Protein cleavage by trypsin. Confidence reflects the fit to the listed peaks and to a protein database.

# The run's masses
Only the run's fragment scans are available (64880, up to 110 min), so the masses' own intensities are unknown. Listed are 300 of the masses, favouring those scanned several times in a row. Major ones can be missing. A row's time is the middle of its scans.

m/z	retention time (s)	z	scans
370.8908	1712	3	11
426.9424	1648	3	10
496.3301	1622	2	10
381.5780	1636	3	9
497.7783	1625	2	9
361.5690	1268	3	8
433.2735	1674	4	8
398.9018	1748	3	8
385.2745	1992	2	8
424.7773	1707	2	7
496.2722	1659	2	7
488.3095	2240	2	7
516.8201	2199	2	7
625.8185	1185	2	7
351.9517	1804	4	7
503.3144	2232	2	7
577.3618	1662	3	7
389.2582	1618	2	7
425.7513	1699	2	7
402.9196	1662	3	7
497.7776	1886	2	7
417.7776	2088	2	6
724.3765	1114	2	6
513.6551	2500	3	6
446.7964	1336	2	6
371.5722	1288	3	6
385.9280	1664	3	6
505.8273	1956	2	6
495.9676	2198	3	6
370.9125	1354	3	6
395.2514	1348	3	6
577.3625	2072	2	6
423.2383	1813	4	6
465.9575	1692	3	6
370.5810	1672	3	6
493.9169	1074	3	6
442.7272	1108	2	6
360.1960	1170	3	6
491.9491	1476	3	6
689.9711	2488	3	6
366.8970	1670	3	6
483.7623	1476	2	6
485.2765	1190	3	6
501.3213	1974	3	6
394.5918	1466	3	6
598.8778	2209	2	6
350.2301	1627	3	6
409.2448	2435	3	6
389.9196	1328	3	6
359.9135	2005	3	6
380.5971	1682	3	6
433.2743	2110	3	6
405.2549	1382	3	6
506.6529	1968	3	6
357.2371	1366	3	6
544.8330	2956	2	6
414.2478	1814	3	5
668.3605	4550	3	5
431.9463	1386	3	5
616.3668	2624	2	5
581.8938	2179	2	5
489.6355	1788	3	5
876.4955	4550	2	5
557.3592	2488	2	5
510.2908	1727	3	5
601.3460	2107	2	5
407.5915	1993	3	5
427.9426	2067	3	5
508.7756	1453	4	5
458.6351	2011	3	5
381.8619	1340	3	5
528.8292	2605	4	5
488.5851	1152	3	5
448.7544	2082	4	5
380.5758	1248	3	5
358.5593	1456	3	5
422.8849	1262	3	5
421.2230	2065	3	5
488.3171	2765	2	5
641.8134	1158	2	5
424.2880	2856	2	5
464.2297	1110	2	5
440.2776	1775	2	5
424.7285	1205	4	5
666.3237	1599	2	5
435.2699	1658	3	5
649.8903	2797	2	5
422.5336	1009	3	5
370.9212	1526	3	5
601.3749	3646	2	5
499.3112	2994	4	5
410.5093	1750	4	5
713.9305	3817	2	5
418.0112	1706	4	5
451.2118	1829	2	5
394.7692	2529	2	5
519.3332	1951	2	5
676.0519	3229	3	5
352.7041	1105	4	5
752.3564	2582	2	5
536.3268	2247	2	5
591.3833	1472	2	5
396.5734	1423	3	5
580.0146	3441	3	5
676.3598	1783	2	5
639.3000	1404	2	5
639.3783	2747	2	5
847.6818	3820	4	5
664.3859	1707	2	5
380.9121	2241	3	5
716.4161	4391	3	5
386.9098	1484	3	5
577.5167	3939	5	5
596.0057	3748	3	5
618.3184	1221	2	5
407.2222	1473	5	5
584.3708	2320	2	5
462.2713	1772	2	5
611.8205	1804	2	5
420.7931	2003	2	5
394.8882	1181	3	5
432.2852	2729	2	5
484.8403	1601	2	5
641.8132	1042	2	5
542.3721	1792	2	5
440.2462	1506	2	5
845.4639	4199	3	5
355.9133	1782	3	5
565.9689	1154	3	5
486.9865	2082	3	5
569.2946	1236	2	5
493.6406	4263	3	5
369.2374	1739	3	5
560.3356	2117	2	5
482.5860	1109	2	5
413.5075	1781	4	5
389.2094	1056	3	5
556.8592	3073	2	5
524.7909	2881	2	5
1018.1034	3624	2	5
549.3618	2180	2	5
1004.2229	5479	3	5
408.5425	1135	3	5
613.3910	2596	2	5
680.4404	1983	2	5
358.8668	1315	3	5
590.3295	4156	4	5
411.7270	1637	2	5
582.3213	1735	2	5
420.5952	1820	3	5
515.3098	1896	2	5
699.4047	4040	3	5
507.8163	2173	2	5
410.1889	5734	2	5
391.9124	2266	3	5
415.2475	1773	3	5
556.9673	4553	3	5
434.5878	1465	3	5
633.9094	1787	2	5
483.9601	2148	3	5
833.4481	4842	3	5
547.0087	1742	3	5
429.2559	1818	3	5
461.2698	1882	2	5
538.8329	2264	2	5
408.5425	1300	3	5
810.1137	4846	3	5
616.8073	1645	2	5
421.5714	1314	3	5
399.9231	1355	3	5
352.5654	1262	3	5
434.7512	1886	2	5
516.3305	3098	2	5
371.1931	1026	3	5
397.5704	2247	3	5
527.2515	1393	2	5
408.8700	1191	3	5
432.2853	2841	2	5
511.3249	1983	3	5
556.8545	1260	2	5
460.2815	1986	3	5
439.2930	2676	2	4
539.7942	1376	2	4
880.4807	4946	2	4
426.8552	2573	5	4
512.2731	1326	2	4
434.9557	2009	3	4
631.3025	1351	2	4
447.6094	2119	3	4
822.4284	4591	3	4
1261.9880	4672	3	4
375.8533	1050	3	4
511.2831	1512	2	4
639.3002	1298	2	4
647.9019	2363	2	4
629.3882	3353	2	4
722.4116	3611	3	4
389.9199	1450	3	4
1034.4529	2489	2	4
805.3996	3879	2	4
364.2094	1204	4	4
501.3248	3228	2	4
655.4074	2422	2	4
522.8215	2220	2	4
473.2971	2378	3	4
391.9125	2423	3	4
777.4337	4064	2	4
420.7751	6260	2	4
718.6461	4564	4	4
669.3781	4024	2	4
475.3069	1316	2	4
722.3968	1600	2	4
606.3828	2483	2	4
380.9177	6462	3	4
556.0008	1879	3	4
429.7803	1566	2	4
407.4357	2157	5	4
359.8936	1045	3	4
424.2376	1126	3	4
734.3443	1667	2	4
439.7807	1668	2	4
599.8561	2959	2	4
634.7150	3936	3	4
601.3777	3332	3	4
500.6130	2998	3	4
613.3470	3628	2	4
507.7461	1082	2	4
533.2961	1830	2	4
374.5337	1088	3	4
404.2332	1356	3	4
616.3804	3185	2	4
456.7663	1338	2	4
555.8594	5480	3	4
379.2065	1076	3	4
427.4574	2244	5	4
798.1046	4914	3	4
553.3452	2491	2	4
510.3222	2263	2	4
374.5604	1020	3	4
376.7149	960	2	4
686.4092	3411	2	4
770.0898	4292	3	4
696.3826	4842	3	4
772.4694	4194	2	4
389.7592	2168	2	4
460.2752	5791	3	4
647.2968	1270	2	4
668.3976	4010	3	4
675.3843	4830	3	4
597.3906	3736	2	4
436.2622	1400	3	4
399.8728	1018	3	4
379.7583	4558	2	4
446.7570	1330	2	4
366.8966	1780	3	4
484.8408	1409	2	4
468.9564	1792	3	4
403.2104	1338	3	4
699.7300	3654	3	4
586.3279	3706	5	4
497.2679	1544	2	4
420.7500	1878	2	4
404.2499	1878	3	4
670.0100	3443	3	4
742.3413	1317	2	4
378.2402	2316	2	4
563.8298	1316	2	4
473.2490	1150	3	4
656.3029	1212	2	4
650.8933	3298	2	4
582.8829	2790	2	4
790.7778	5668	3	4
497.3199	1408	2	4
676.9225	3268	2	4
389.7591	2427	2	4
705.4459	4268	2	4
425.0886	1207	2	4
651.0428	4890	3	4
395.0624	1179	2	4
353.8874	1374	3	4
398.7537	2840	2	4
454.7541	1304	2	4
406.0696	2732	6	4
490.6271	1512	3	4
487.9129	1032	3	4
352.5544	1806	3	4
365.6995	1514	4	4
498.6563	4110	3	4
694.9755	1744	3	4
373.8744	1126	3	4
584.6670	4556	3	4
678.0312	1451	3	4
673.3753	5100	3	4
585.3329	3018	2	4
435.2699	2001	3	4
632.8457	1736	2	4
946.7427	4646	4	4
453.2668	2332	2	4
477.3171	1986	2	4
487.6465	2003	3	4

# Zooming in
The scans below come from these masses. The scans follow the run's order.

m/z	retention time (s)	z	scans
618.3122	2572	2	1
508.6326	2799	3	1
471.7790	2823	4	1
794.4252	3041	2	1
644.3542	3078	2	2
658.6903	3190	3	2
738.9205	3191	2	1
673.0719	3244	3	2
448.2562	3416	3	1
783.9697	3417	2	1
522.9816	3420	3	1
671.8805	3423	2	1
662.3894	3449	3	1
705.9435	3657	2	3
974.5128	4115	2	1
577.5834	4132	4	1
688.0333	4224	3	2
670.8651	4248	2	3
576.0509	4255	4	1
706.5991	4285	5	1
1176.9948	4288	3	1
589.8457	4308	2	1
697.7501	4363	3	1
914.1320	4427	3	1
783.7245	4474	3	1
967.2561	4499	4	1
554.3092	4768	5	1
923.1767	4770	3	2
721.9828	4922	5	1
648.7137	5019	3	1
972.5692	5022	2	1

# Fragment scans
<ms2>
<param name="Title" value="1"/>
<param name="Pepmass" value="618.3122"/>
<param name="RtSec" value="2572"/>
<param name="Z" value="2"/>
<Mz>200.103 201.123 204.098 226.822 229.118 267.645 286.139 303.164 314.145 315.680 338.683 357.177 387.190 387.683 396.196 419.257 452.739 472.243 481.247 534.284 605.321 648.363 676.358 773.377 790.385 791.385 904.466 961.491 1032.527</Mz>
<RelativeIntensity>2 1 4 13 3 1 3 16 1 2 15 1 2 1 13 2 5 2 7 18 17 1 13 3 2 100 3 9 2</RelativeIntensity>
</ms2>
Identified fragments: y3+ = 204.098; b1+ = 419.257; b2+ = 534.284; b3+ = 605.321; b4+ = 676.358; b5+ = 791.385; b6+ = 904.466; b7+ = 961.491; b8+ = 1032.527; b5-H2O+ = 773.377; a4+ = 648.363; internal GAA = 200.103; internal DL-CO = 201.123; internal DL = 229.118; internal DLG = 286.139; internal ADLG = 357.177
Putative peptide: [TMTpro]-NDAADLGAAGG (confidence 99%)

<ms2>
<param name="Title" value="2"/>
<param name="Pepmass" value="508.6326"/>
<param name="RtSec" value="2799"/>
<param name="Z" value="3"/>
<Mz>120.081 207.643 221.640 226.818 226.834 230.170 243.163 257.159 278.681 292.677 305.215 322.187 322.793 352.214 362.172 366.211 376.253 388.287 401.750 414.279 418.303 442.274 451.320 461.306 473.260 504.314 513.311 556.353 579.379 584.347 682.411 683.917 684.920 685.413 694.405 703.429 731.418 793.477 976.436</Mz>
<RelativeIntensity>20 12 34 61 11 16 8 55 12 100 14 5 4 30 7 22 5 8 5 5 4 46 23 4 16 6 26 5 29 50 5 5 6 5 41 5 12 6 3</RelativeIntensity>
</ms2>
Identified fragments: y1+ = 451.320; y3+ = 579.379; y4+ = 694.405; y5+ = 793.477; b1+ = 442.274; b1++ = 221.640; b2+ = 513.311; b2++ = 257.159; b3+ = 584.347; b3++ = 292.677; b4+ = 731.418; b4++ = 366.211; b6++ = 473.260; a1+ = 414.279; a3+ = 556.353; internal FVD = 362.172; immonium F = 120.081; intact tag = 305.215
Putative peptide: [TMTpro]-HAAFVDAGK[TMTpro] (confidence 99%)

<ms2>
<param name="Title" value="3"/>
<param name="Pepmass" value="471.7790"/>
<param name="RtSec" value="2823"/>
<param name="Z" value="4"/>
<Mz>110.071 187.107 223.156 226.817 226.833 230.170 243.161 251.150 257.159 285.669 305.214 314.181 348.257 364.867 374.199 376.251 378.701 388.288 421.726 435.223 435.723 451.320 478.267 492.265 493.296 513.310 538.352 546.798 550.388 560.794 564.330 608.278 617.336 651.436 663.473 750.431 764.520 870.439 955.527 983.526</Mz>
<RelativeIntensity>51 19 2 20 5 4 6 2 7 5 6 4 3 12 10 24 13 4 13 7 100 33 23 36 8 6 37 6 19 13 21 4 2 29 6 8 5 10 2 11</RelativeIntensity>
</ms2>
Identified fragments: y1+ = 451.320; y2+ = 538.352; y3+ = 651.436; y4+ = 764.520; b1+ = 376.251; b2+ = 513.310; b2++ = 257.159; b3++ = 285.669; b4++ = 314.181; b5++ = 378.701; b6+ = 870.439; b6++ = 435.723; b7+ = 983.526; b7++ = 492.265; b8++ = 560.794; b8+++ = 374.199; b9++ = 617.336; a1+ = 348.257; a7+ = 955.527; internal IH-CO = 223.156; internal IH = 251.150; immonium H = 110.071; intact tag = 305.214
Putative peptide: [TMTpro]-AHGGENIHIISK[TMTpro] (confidence 99%)

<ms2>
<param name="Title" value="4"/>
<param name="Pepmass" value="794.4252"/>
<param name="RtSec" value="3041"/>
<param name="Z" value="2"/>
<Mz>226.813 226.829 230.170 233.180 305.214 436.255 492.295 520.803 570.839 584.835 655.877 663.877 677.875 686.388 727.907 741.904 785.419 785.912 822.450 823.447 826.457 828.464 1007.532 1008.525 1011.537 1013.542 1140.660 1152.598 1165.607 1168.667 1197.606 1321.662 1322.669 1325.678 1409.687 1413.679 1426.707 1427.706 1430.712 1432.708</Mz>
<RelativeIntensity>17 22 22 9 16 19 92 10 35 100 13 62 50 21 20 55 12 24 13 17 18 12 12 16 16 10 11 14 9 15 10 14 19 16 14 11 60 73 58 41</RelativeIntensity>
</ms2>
Identified fragments: y7+ = 1152.598; b1+ = 436.255; b4++ = 520.803; b5+ = 1168.667; b5++ = 584.835; b6++ = 677.875; b7++ = 741.904; p-H2O++ = 785.419; p-NH3++ = 785.912; intact tag = 305.214
Putative peptide: [TMTpro]-MK[TMTpro]DGQWQS (confidence 98%)

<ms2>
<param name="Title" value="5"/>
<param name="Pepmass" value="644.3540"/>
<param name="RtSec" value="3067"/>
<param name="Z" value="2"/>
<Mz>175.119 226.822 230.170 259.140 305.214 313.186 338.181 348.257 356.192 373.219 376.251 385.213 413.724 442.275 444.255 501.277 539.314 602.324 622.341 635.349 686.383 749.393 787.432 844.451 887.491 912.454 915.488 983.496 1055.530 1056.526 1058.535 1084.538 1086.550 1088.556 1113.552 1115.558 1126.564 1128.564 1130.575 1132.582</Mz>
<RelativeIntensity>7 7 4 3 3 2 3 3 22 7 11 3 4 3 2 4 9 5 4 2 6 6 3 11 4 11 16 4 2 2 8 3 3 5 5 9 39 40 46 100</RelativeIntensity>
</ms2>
Identified fragments: y1+ = 175.119; y3+ = 373.219; y4+ = 444.255; y5+ = 501.277; y6+ = 602.324; y7+ = 749.393; y8+ = 912.454; b1+ = 376.251; b2+ = 539.314; b3+ = 686.383; b4+ = 787.432; b5+ = 844.451; b6+ = 915.488; y2-NH3+ = 259.140; y3-NH3+ = 356.192; a1+ = 348.257; a6+ = 887.491; p-H2O++ = 635.349; intact tag = 305.214
Putative peptide: [TMTpro]-AYFTGAPTR (confidence 99%)

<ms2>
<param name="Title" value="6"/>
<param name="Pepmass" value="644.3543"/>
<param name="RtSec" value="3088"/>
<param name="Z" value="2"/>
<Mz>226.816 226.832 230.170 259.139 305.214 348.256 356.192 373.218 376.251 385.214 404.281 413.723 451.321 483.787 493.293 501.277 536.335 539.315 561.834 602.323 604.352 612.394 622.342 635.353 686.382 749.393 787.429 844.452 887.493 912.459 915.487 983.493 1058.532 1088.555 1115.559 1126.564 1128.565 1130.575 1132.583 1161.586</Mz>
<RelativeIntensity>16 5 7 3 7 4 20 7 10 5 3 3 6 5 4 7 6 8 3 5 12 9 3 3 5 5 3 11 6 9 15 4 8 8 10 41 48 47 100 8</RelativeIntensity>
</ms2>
The same precursor as scan 5 and at about the same time. Shared peaks include that scan's b4+, b5+, b6+, y3+, y5+, y6+, y7+ and y8+.
Identified fragments: y3+ = 373.218; y5+ = 501.277; y6+ = 602.323; y7+ = 749.393; y8+ = 912.459; b1+ = 376.251; b2+ = 539.315; b3+ = 686.382; b4+ = 787.429; b5+ = 844.452; b6+ = 915.487; y2-NH3+ = 259.139; y3-NH3+ = 356.192; a1+ = 348.256; a6+ = 887.493; p-H2O++ = 635.353; intact tag = 305.214
Putative peptide: [TMTpro]-AYFTGAPTR (confidence 99%)

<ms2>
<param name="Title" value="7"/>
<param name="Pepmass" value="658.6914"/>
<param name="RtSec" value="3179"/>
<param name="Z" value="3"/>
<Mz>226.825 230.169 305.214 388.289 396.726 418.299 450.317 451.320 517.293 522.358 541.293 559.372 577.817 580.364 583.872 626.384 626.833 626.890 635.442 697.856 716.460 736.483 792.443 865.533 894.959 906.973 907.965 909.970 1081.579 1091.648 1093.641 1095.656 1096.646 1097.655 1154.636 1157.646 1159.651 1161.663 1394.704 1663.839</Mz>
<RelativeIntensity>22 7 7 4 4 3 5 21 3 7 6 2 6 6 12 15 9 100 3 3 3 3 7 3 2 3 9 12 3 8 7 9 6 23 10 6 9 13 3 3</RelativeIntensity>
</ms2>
Identified fragments: y1+ = 451.320; y2+ = 580.364; y4+ = 792.443; y4++ = 396.726; b7+ = 1081.579; b7++ = 541.293; b10+ = 1394.704; b10++ = 697.856; intact tag = 305.214
Putative peptide: [TMTpro]-RPFSMASTPDEK[TMTpro] (confidence 90%)

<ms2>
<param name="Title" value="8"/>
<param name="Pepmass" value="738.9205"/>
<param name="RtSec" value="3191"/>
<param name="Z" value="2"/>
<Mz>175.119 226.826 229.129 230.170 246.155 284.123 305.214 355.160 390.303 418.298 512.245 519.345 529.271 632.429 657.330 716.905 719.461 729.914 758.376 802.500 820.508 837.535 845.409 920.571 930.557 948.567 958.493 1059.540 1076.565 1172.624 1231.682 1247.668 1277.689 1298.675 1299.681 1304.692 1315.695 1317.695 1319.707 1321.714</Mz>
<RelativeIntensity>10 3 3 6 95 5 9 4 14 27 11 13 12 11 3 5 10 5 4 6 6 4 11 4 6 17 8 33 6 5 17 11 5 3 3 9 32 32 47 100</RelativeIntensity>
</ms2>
Identified fragments: y1+ = 175.119; y2+ = 246.155; y5+ = 529.271; y6+ = 657.330; y7+ = 758.376; y8+ = 845.409; y9+ = 958.493; y10+ = 1059.540; b1+ = 418.298; b2+ = 519.345; b3+ = 632.429; b4+ = 719.461; b5+ = 820.508; b6+ = 948.567; b9+ = 1231.682; y2-NH3+ = 229.129; y5-NH3+ = 512.245; b5-H2O+ = 802.500; b6-H2O+ = 930.557; a1+ = 390.303; a6+ = 920.571; p-H2O++ = 729.914; internal PAD = 284.123; internal PADA = 355.160; intact tag = 305.214
Putative peptide: [TMTpro]-ITLSTQPADAR (confidence 99%)

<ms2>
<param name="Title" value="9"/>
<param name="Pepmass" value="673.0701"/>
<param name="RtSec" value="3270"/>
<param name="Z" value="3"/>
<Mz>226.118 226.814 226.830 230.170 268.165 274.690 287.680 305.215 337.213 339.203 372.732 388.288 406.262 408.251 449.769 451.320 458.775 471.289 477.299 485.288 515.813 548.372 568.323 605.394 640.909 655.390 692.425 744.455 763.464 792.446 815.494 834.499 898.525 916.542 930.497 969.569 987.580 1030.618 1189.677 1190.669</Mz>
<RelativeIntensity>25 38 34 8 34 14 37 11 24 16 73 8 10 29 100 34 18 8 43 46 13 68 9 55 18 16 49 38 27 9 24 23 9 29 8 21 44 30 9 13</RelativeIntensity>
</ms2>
Identified fragments: y1+ = 451.320; y2+ = 548.372; y2++ = 274.690; y3+ = 605.394; y4+ = 692.425; y5+ = 763.464; y6+ = 834.499; y8+ = 1030.618; y8++ = 515.813; b1+ = 406.262; b2+ = 477.299; b5+ = 744.455; b6+ = 815.494; b7+ = 916.542; b8+ = 987.580; y7-NH3++ = 458.775; b7-H2O+ = 898.525; b8-H2O+ = 969.569; internal APV = 268.165; internal APVA = 339.203; intact tag = 305.215
Putative peptide: [TMTpro]-TAPVAATAPVAASGPK[TMTpro] (confidence 99%)

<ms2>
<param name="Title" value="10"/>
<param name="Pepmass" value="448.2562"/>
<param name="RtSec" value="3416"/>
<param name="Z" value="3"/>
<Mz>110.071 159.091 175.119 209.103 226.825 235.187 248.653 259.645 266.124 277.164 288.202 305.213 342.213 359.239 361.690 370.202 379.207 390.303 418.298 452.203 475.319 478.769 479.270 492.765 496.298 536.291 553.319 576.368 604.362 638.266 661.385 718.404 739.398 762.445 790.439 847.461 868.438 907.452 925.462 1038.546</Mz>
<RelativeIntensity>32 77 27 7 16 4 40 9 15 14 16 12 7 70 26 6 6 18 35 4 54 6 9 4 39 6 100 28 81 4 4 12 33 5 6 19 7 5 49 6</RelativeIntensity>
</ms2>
Identified fragments: y1+ = 175.119; y2+ = 288.202; y3+ = 359.239; y4+ = 496.298; y4++ = 248.653; y5+ = 553.319; y5++ = 277.164; y6+ = 739.398; y6++ = 370.202; y7+ = 868.438; y8+ = 925.462; b1+ = 418.298; b2+ = 475.319; b3+ = 604.362; b4+ = 790.439; b5+ = 847.461; b6++ = 492.765; y3-NH3+ = 342.213; y4-NH3+ = 479.270; y5-NH3+ = 536.291; y6-NH3++ = 361.690; y8-H2O+ = 907.452; a1+ = 390.303; a3+ = 576.368; a4+ = 762.445; internal HA = 209.103; internal GHA = 266.124; internal GHAI = 379.207; internal WGHA = 452.203; immonium H = 110.071; immonium W = 159.091; intact tag = 305.213
Putative peptide: [TMTpro]-IGEWGHAIR (confidence 99%)

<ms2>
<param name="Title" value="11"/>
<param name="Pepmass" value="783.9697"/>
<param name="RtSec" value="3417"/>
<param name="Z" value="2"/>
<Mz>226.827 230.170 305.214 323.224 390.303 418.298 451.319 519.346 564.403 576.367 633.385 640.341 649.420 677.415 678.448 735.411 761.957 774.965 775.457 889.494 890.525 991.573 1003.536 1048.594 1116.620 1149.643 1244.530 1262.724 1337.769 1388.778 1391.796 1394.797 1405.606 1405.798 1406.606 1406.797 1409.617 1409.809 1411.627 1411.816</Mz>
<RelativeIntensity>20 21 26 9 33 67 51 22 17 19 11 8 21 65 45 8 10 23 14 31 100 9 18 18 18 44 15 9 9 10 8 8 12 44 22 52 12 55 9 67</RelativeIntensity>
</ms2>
Identified fragments: y1+ = 451.319; y2+ = 564.403; y3+ = 678.448; y5+ = 890.525; y6+ = 991.573; y7+ = 1048.594; y8+ = 1149.643; b1+ = 418.298; b2+ = 519.346; b3+ = 576.367; b4+ = 677.415; b6+ = 889.494; b7+ = 1003.536; b8+ = 1116.620; a1+ = 390.303; a4+ = 649.420; p-H2O++ = 774.965; p-NH3++ = 775.457; intact tag = 305.214
Putative peptide: [TMTpro]-ITGTPDNLK[TMTpro] (confidence 99%)

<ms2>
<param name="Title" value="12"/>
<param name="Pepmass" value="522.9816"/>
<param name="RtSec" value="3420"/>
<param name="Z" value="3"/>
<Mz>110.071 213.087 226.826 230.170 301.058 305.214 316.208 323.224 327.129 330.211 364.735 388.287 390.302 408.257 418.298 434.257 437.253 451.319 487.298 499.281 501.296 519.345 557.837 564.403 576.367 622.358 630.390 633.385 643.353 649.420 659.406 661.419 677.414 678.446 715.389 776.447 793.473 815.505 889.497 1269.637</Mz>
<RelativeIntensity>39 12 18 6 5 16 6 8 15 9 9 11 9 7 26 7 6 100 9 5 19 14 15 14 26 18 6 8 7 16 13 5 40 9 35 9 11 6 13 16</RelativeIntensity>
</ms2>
The same neutral mass as scan 11, in a different charge state and at about the same time. Shared peaks include scan 11's b1+, b2+, b3+, b4+, b6+, y1+, y2+ and y3+.
Identified fragments: y1+ = 451.319; y2+ = 564.403; y3+ = 678.446; y4+ = 793.473; b1+ = 418.298; b2+ = 519.345; b3+ = 576.367; b4+ = 677.414; b6+ = 889.497; y3-NH3+ = 661.419; y4-NH3+ = 776.447; y5-NH3++ = 437.253; b4-H2O+ = 659.406; a1+ = 390.302; a4+ = 649.420; internal PD = 213.087; internal PDN = 327.129; intact tag = 305.214
Putative peptide: [TMTpro]-ITGTPDNLK[TMTpro] (confidence 99%)

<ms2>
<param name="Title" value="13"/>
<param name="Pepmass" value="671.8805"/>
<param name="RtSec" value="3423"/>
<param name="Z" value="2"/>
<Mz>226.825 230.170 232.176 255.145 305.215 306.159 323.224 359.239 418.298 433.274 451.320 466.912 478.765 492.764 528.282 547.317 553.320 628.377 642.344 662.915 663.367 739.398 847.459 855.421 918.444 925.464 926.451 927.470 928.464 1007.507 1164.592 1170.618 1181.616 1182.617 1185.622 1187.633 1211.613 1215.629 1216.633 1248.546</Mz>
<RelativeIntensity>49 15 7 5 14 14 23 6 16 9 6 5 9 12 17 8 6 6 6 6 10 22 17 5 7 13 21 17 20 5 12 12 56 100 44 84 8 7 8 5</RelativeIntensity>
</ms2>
The same neutral mass as scan 10, at another charge and at about the same time. Shared peaks include that scan's b1+, b5+, b6++, y3+, y5+, y6+ and y8+.
Identified fragments: y3+ = 359.239; y5+ = 553.320; y6+ = 739.398; y8+ = 925.464; b1+ = 418.298; b5+ = 847.459; b6++ = 492.764; b7++ = 528.282; p-NH3++ = 663.367; intact tag = 305.215
Putative peptide: [TMTpro]-IGEWGHAIR (confidence 99%)

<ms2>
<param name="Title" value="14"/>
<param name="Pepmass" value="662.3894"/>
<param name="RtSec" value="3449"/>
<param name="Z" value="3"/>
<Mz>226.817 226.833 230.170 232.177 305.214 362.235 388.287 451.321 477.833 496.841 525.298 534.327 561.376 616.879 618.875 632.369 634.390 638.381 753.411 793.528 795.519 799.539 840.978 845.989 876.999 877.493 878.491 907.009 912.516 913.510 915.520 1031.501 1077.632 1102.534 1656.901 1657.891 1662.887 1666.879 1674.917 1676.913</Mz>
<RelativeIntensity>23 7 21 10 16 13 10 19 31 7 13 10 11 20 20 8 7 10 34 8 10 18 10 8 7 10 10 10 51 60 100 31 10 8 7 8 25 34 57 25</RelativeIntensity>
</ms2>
Identified fragments: y1+ = 451.321; y3++ = 477.833; y5++ = 616.879; b1+ = 362.235; b2+ = 525.298; b3+ = 638.381; b4+ = 753.411; b6+ = 1031.501; b7+ = 1102.534; intact tag = 305.214
Putative peptide: [TMTpro]-GYLDYDAK[TMTpro]K[TMTpro] (confidence 99%)

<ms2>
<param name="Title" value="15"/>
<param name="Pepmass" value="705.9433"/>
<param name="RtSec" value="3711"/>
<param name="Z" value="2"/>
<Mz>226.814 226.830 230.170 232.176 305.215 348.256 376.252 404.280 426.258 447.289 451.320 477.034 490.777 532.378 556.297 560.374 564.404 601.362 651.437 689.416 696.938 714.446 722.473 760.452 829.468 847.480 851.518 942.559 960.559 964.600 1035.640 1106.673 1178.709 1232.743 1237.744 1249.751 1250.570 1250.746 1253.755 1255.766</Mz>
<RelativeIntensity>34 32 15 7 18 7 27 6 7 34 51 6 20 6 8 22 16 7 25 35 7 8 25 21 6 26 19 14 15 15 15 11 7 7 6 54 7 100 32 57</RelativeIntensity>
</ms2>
Identified fragments: y1+ = 451.320; y2+ = 564.404; y3+ = 651.437; y4+ = 722.473; y5+ = 851.518; y5++ = 426.258; y6+ = 964.600; y7+ = 1035.640; b1+ = 376.252; b2+ = 447.289; b3+ = 560.374; b4+ = 689.416; b5+ = 760.452; b6+ = 847.480; b6-H2O+ = 829.468; b7-H2O+ = 942.559; a1+ = 348.256; a3+ = 532.378; p-H2O++ = 696.938; intact tag = 305.215
Putative peptide: [TMTpro]-AALEASLK[TMTpro] (confidence 99%)

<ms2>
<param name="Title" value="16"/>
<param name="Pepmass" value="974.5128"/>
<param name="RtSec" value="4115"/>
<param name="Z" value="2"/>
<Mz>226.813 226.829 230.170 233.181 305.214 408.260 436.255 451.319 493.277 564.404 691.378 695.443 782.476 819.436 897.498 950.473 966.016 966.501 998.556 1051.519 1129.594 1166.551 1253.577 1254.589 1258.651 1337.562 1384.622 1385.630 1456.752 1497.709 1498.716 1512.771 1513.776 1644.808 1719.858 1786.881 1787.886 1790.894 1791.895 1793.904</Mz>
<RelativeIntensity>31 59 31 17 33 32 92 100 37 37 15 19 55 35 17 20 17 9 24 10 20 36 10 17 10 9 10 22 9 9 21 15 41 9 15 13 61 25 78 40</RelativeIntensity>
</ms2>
Identified fragments: y1+ = 451.319; y2+ = 564.404; y3+ = 695.443; y4+ = 782.476; y5+ = 897.498; y6+ = 998.556; y7+ = 1129.594; y11+ = 1512.771; b1+ = 436.255; b2+ = 493.277; b4+ = 691.378; b5+ = 819.436; b6+ = 950.473; b7+ = 1051.519; b8+ = 1166.551; b9+ = 1253.577; b10+ = 1384.622; b11+ = 1497.709; a1+ = 408.260; intact tag = 305.214
Putative peptide: [TMTpro]-MGPTQMTDSMIK[TMTpro] (confidence 99%)

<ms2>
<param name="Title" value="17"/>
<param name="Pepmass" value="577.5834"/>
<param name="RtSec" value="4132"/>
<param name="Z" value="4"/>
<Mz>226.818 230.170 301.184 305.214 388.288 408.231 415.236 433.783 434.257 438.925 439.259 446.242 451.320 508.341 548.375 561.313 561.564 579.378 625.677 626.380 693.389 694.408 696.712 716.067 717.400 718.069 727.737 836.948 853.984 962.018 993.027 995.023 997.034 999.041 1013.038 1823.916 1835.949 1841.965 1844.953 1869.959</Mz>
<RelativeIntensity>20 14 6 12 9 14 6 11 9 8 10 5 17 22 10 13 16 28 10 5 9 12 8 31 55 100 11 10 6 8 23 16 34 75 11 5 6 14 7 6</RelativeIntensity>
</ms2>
Identified fragments: y1+ = 451.320; y2+ = 508.341; y3+ = 579.378; y5++ = 408.231; b1+ = 434.257; b2++ = 433.783; intact tag = 305.214
Putative peptide: [TMTpro]-EK[TMTpro]PTWLEVDAGK[TMTpro] with a sodium ion in place of a proton (+21.982 Da) (unlocalised) (confidence 40%)

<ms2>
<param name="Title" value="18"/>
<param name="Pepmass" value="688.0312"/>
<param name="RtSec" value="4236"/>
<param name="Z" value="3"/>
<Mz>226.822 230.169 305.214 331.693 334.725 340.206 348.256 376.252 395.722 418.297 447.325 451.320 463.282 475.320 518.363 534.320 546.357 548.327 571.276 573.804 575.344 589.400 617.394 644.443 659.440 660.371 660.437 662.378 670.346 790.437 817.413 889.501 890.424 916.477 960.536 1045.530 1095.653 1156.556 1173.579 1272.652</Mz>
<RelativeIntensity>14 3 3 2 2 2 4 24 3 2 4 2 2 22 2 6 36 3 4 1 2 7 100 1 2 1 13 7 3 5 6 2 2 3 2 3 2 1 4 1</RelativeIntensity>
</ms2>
Identified fragments: y5+ = 571.276; y6+ = 670.346; y7+ = 817.413; y8+ = 916.477; y9+ = 1045.530; y10+ = 1173.579; y11+ = 1272.652; b2+ = 463.282; b3+ = 534.320; b4+ = 662.378; b5+ = 790.437; b6+ = 889.501; y10-NH3+ = 1156.556; intact tag = 305.214
Putative peptide: [TMTpro]-GTAQQVQEVFVGMAHR (confidence 99%)

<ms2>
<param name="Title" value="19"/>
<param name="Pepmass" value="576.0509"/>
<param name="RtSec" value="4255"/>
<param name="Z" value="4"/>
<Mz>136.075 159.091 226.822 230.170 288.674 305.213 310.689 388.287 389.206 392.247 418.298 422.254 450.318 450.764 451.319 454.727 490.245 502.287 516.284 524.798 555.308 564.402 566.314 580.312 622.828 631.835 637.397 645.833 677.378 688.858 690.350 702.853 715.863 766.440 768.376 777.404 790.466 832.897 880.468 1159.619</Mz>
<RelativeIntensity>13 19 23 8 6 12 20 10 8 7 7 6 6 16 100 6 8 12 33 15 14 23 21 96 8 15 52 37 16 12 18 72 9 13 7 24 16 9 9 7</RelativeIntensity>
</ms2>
Identified fragments: y1+ = 451.319; y2+ = 637.397; y3+ = 766.440; b2++ = 288.674; b5++ = 422.254; b6++ = 450.764; b7++ = 516.284; b8+ = 1159.619; b8++ = 580.312; b9++ = 645.833; b10++ = 702.853; b11++ = 768.376; b12++ = 832.897; y2-NH3++ = 310.689; immonium W = 159.091; intact tag = 305.213
Putative peptide: [TMTpro]-RDPVAGMQMNMEWK[TMTpro] (confidence 99%)

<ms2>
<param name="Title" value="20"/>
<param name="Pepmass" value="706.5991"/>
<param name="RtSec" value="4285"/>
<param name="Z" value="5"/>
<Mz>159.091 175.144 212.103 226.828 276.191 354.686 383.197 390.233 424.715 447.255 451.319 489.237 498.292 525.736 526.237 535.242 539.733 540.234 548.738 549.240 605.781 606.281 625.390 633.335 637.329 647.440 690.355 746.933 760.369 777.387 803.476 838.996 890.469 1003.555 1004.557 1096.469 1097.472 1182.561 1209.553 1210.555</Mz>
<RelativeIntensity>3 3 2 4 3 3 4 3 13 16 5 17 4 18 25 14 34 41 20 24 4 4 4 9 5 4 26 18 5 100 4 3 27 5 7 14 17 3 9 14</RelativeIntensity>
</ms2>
Identified fragments: y1+ = 451.319; b6++ = 625.390; b8++ = 746.933; b9++ = 803.476; b10++ = 838.996
Putative peptide: [TMTpro]-K[TMTpro]VADLNNEIAAASSEQTTGIQQISK[TMTpro] (confidence 60%)

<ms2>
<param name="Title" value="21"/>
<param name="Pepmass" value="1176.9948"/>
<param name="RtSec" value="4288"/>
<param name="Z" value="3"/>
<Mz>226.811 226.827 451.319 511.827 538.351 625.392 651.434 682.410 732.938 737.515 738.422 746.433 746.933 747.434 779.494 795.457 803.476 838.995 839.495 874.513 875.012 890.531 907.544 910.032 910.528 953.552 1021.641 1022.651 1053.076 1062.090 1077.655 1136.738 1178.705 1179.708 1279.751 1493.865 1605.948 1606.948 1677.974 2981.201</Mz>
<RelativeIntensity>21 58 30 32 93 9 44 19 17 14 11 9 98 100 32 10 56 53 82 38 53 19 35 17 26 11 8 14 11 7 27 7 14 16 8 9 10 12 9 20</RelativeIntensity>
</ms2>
Identified fragments: y1+ = 451.319; y2+ = 538.351; y3+ = 651.434; y4+ = 779.494; y5+ = 907.544; y7+ = 1077.655; y8+ = 1178.705; y9+ = 1279.751; b1+ = 737.515; b4+ = 1022.651; b4++ = 511.827; b6++ = 625.392; b7++ = 682.410; b8++ = 746.933; b9+ = 1605.948; b9++ = 803.476; b10++ = 838.995; b11++ = 874.513; b12++ = 910.032; b13++ = 953.552; y5-NH3+ = 890.531; b8-NH3++ = 738.422; b15-NH3++ = 1053.076; b8++ 13C = 747.434; b10++ 13C = 839.495; b11++ 13C = 875.012; b12++ 13C = 910.528; y8+ 13C = 1179.708; b9+ 13C = 1606.948
Putative peptide: [TMTpro]-K[TMTpro]VADLNNEIAAASSEQTTGIQQISK[TMTpro] (confidence 99%)

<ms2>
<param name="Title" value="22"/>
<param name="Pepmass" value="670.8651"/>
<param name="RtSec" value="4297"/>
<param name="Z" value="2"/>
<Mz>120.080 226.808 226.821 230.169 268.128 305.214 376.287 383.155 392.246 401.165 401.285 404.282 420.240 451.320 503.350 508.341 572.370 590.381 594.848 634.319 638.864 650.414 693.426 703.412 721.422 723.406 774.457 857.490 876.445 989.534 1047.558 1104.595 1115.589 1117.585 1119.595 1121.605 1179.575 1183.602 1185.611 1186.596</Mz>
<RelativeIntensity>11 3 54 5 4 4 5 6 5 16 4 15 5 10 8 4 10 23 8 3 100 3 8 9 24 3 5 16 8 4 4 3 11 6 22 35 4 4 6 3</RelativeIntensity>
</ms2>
Identified fragments: y3+ = 401.285; y6+ = 774.457; b1+ = 420.240; y7-CH4SO+ = 857.490; b3-CH4SO+ = 634.319; b5-CH4SO+ = 876.445; b6-CH4SO+ = 989.534; a1+ = 392.246; p-CH4SO++ = 638.864; intact tag = 305.214
Putative peptide: [TMTpro]-DM[Oxidation]MIEILR (confidence 80%) / [TMTpro]-DMM[Oxidation]IEILR (confidence 5%)
The peaks do not settle the modification site.

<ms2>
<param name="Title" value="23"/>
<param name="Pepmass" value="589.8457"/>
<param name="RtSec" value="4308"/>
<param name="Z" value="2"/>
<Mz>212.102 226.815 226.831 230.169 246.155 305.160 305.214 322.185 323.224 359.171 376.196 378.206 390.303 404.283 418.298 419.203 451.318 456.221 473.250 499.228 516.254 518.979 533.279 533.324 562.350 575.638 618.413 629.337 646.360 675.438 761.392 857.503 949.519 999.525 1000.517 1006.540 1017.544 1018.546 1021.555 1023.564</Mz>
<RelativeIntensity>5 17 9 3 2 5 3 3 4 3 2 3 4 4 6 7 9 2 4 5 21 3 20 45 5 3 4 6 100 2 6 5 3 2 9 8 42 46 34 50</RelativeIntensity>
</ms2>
Identified fragments: y2+ = 322.185; y4+ = 533.279; y5+ = 646.360; y6+ = 761.392; b1+ = 418.298; b2+ = 533.324; b5+ = 857.503; y2-NH3+ = 305.160; y3-NH3+ = 419.203; y4-NH3+ = 516.254; y5-NH3+ = 629.337; a1+ = 390.303; a3+ = 618.413; internal PN = 212.102; internal PNF = 359.171; intact tag = 305.214
Putative peptide: [TMTpro]-IDIPNFR (confidence 90%)

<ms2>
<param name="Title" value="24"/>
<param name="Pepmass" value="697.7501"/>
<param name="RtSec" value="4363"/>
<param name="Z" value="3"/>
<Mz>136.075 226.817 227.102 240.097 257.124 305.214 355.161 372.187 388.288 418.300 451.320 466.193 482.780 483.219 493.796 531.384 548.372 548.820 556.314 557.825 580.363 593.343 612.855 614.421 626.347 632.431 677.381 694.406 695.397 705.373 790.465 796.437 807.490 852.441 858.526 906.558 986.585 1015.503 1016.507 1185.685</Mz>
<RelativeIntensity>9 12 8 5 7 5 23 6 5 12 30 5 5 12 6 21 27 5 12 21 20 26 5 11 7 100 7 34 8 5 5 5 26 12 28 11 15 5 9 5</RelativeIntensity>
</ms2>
Identified fragments: y1+ = 451.320; y2+ = 580.363; y3+ = 694.406; y4+ = 807.490; y5+ = 906.558; b1+ = 418.300; b2+ = 531.384; b3+ = 632.431; b5+ = 858.526; b6+ = 986.585; b8+ = 1185.685; y3-NH3+ = 677.381; y4-NH3+ = 790.465; b3-H2O+ = 614.421; internal PE = 227.102; internal QQ = 257.124; internal PEQ = 355.161; internal PEQQ = 483.219; intact tag = 305.214
Putative peptide: [TMTpro]-LLTPEQQAVLNEK[TMTpro] (confidence 99%)

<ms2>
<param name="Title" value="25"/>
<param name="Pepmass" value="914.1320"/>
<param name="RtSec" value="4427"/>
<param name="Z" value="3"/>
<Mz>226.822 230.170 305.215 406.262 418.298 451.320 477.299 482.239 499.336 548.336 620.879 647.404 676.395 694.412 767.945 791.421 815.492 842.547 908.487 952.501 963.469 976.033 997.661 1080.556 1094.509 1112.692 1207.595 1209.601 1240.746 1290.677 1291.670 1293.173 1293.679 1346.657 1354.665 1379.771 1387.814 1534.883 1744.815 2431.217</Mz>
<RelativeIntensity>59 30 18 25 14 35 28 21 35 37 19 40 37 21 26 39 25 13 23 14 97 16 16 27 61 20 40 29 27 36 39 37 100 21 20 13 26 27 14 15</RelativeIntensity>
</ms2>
Identified fragments: y8+ = 952.501; y9+ = 1080.556; y10+ = 1209.601; y11+ = 1346.657; b1+ = 418.298; b3+ = 647.404; b5+ = 815.492; intact tag = 305.215
Putative peptide: [TMTpro]-ITQPAWTEYHEQQFGQFVAR (confidence 90%)
Likely co-fragmented peptide: [TMTpro]-TAAQDGDMIFFGADNK[TMTpro]K[TMTpro]/3 at m/z 914.50, with y1+ = 451.320; b2+ = 477.299; b3+ = 548.336; b4+ = 676.395; b5+ = 791.421; b7+ = 963.469; y3+ = 997.661; b8+ = 1094.509; y4+ = 1112.692; b9+ = 1207.595; y6+ = 1240.746; b10+ = 1354.665; y7+ = 1387.814; y8+ = 1534.883; b14+ = 1744.815

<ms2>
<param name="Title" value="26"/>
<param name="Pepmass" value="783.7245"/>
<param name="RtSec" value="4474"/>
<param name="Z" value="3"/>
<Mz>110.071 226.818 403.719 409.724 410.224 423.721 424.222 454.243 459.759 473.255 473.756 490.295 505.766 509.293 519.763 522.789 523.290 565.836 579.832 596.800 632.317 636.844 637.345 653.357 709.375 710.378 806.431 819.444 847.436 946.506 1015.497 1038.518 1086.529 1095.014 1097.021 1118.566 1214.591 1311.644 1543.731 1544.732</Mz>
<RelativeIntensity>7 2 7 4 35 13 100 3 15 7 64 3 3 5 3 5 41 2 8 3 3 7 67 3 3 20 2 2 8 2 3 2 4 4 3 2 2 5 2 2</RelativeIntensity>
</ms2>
Identified fragments: y8+ = 1015.497; y9+ = 1086.529; y11+ = 1214.591; y12+ = 1311.644; y14+ = 1543.731; b4+ = 806.431; b4++ = 403.719; b5++ = 454.243; b6+ = 1038.518; b6++ = 519.763; b8++ = 596.800; b9++ = 632.317; y14+ 13C = 1544.732
Putative peptide: [TMTpro]-RETDTMPGAAGSSWYFLR (confidence 90%)

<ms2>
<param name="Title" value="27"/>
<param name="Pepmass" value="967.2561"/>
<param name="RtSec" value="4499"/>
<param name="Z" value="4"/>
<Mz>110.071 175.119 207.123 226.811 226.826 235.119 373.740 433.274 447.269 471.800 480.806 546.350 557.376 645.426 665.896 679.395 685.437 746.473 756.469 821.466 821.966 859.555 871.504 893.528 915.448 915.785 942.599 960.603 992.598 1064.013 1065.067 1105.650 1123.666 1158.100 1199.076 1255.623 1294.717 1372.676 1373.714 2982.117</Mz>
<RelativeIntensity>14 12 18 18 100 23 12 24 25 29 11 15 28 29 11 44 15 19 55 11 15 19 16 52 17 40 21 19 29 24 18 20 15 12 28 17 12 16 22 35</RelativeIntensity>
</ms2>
Identified fragments: y1+ = 175.119; y5+ = 557.376; y6+ = 685.437; y7+ = 756.469; y8+ = 893.528; y8++ = 447.269; y9+ = 992.598; y12+ = 1294.717; b1+ = 433.274; b3+ = 645.426; b4+ = 746.473; b5+ = 859.555; b6+ = 960.603; b7+ = 1123.666; b9++ = 679.395; b12++ = 821.466; b6-H2O+ = 942.599; b7-H2O+ = 1105.650; internal PH-CO = 207.123; internal PH = 235.119; immonium H = 110.071; b12++ 13C = 821.966
Putative peptide: [TMTpro]-QIVTLTYPHIGNVGTNDADEESSQVHAQGLVIR (confidence 99%)

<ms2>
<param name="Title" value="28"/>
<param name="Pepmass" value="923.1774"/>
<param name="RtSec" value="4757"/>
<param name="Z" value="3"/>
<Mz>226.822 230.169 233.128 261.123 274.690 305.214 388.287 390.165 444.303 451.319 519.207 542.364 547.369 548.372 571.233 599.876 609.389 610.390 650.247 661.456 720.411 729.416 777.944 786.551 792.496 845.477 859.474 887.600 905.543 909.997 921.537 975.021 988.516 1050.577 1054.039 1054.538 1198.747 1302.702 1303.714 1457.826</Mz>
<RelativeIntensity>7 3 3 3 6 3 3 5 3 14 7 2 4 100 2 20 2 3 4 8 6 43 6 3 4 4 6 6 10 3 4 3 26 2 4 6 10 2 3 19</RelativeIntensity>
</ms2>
Identified fragments: y1+ = 451.319; y2+ = 548.372; y2++ = 274.690; y3+ = 661.456; y4+ = 792.496; y5+ = 921.537; y6+ = 1050.577; b4+ = 786.551; b5+ = 887.600; b5++ = 444.303; b7++ = 542.364; b8+ = 1198.747; b8++ = 599.876; b11+ = 1457.826; b11++ = 729.416; b12++ = 777.944; b13++ = 859.474; b15++ = 988.516; b16++ = 1054.039; b11-H2O++ = 720.411; internal PY-CO = 233.128; internal PY = 261.123; internal PYE = 390.165; internal PYEE = 519.207; internal PVDGSD = 571.233; internal PYEEM = 650.247; intact tag = 305.214; b16++ 13C = 1054.538
Putative peptide: [TMTpro]-RLVITPVDGSDPYEEMIPK[TMTpro] (confidence 99%)

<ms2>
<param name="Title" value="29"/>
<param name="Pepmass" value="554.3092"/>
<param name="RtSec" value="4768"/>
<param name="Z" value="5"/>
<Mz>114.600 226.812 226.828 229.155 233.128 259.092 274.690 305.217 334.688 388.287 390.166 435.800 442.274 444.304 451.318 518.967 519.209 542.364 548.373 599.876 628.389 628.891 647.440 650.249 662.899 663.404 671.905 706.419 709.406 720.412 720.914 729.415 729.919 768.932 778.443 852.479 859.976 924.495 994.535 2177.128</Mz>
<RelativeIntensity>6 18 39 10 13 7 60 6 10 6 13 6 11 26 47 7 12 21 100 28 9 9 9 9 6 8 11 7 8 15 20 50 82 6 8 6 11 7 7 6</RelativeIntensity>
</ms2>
Same neutral mass as scan 28, at another charge and at about the same time. Shared peaks include that scan's b5++, b7++, b8++, b11++, y1+, y2+ and y2++.
Identified fragments: y1+ = 451.318; y2+ = 548.373; y2++ = 274.690; b5++ = 444.304; b7++ = 542.364; b8++ = 599.876; b9++ = 628.389; b10++ = 671.905; b11++ = 729.415; b10-H2O++ = 662.899; b11-H2O++ = 720.412; b12-H2O++ = 768.932; internal EE = 259.092; internal PYE = 390.166; internal PYEE = 519.209; internal PYEEM = 650.249; intact tag = 305.217; b9++ 13C = 628.891; b10-H2O++ 13C = 663.404; b11-H2O++ 13C = 720.914; b11++ 13C = 729.919
Putative peptide: [TMTpro]-RLVITPVDGSDPYEEMIPK[TMTpro] (confidence 90%)

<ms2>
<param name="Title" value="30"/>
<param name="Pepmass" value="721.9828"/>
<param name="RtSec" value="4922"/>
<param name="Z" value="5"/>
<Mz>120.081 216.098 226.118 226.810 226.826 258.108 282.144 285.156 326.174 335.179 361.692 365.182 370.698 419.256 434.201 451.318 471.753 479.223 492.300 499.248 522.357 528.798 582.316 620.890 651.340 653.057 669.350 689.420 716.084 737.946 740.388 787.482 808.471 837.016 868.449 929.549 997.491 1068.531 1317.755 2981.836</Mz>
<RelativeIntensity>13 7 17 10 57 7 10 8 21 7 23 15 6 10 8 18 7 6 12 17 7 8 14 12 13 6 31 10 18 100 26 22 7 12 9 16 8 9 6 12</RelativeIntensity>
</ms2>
Identified fragments: y1+ = 451.318; y4+ = 808.471; y5++ = 620.890; y6++ = 689.420; y7++ = 737.946; y7+++ = 492.300; y8++ = 787.482; y9++ = 837.016; y11++ = 929.549; y12+++ = 653.057; b1+ = 419.256; b2+ = 582.316; b3+ = 669.350; b4+ = 740.388; b5+ = 868.449; b6+ = 997.491; b7+ = 1068.531; b3-H2O+ = 651.340; internal QE = 258.108; internal VNA = 285.156; immonium F = 120.081
Putative peptide: [TMTpro]-NYSAQEAFDMGMVNAVVPHK[TMTpro]DLEK[TMTpro] (confidence 99%)

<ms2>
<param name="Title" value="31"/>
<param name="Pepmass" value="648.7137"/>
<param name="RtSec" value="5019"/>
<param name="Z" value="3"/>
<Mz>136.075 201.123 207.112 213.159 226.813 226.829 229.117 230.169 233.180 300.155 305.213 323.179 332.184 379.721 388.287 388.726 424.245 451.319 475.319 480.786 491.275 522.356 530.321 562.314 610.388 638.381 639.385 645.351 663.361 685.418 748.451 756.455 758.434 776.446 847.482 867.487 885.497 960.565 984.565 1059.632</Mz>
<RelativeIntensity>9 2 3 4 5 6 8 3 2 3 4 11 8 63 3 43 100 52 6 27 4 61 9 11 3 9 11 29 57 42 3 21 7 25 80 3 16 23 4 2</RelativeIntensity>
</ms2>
Identified fragments: y1+ = 451.319; y2+ = 522.356; y3+ = 685.418; y4+ = 756.455; y5+ = 885.497; y6+ = 984.565; b2+ = 491.275; b3+ = 562.314; b4+ = 663.361; b5+ = 776.446; b6+ = 847.482; b7+ = 960.565; b8+ = 1059.632; y5-H2O+ = 867.487; b4-H2O+ = 645.351; b5-H2O+ = 758.434; a5+ = 748.451; internal VE-CO = 201.123; internal LV = 213.159; internal VE = 229.117; internal VEA = 300.155; immonium Y = 136.075; intact tag = 305.213
Putative peptide: [TMTpro]-DAATIALVEAYAK[TMTpro] (confidence 99%)

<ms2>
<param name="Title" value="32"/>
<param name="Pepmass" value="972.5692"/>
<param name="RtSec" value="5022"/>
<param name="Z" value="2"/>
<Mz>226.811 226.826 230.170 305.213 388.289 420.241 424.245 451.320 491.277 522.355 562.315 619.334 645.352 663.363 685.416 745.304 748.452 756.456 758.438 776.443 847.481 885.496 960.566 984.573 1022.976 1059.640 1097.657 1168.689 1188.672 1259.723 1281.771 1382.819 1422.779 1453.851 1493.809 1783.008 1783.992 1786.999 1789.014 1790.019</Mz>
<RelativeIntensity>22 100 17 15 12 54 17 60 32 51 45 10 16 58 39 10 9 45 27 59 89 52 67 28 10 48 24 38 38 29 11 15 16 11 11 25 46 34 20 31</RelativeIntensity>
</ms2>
The same neutral mass as scan 31, in a different charge state and at about the same time. Recurring here: scan 31's b7+, b8+, y1+, y2+, y3+, y4+, y5+ and y6+.
Identified fragments: y1+ = 451.320; y2+ = 522.355; y3+ = 685.416; y4+ = 756.456; y5+ = 885.496; y6+ = 984.573; y7+ = 1097.657; y8+ = 1168.689; y9+ = 1281.771; y10+ = 1382.819; y11+ = 1453.851; b1+ = 420.241; b2+ = 491.277; b3+ = 562.315; b4+ = 663.363; b5+ = 776.443; b6+ = 847.481; b7+ = 960.566; b8+ = 1059.640; b9+ = 1188.672; b10+ = 1259.723; b11+ = 1422.779; b12+ = 1493.809; b4-H2O+ = 645.352; b5-H2O+ = 758.438; a5+ = 748.452; intact tag = 305.213
Putative peptide: [TMTpro]-DAATIALVEAYAK[TMTpro] (confidence 99%)

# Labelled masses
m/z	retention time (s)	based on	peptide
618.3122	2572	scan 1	[TMTpro]-NDAADLGAAGG
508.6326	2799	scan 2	[TMTpro]-HAAFVDAGK[TMTpro]
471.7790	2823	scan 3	[TMTpro]-AHGGENIHIISK[TMTpro]
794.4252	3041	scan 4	[TMTpro]-MK[TMTpro]DGQWQS
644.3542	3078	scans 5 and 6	[TMTpro]-AYFTGAPTR
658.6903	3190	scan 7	[TMTpro]-RPFSMASTPDEK[TMTpro]
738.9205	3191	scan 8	[TMTpro]-ITLSTQPADAR
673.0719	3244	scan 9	[TMTpro]-TAPVAATAPVAASGPK[TMTpro]
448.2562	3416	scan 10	[TMTpro]-IGEWGHAIR
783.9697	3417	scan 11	[TMTpro]-ITGTPDNLK[TMTpro]
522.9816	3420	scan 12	[TMTpro]-ITGTPDNLK[TMTpro]
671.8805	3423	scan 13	[TMTpro]-IGEWGHAIR
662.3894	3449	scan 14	[TMTpro]-GYLDYDAK[TMTpro]K[TMTpro]
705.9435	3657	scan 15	[TMTpro]-AALEASLK[TMTpro]
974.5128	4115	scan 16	[TMTpro]-MGPTQMTDSMIK[TMTpro]
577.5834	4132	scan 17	[TMTpro]-EK[TMTpro]PTWLEVDAGK[TMTpro] and a sodium ion in place of a proton (+21.982 Da), position not fixed by the fragments (only a guess)
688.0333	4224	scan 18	[TMTpro]-GTAQQVQEVFVGMAHR
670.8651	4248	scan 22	[TMTpro]-DM[Oxidation]MIEILR (site uncertain)
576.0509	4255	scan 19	[TMTpro]-RDPVAGMQMNMEWK[TMTpro]
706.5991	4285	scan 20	[TMTpro]-K[TMTpro]VADLNNEIAAASSEQTTGIQQISK[TMTpro] (uncertain)
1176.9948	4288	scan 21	[TMTpro]-K[TMTpro]VADLNNEIAAASSEQTTGIQQISK[TMTpro]
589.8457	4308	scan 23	[TMTpro]-IDIPNFR
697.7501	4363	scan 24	[TMTpro]-LLTPEQQAVLNEK[TMTpro]
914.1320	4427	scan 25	[TMTpro]-ITQPAWTEYHEQQFGQFVAR
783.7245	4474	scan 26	[TMTpro]-RETDTMPGAAGSSWYFLR
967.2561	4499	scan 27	[TMTpro]-QIVTLTYPHIGNVGTNDADEESSQVHAQGLVIR
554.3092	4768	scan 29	[TMTpro]-RLVITPVDGSDPYEEMIPK[TMTpro]
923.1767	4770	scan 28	[TMTpro]-RLVITPVDGSDPYEEMIPK[TMTpro]
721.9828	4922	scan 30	[TMTpro]-NYSAQEAFDMGMVNAVVPHK[TMTpro]DLEK[TMTpro]
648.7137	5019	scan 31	[TMTpro]-DAATIALVEAYAK[TMTpro]
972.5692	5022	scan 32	[TMTpro]-DAATIALVEAYAK[TMTpro]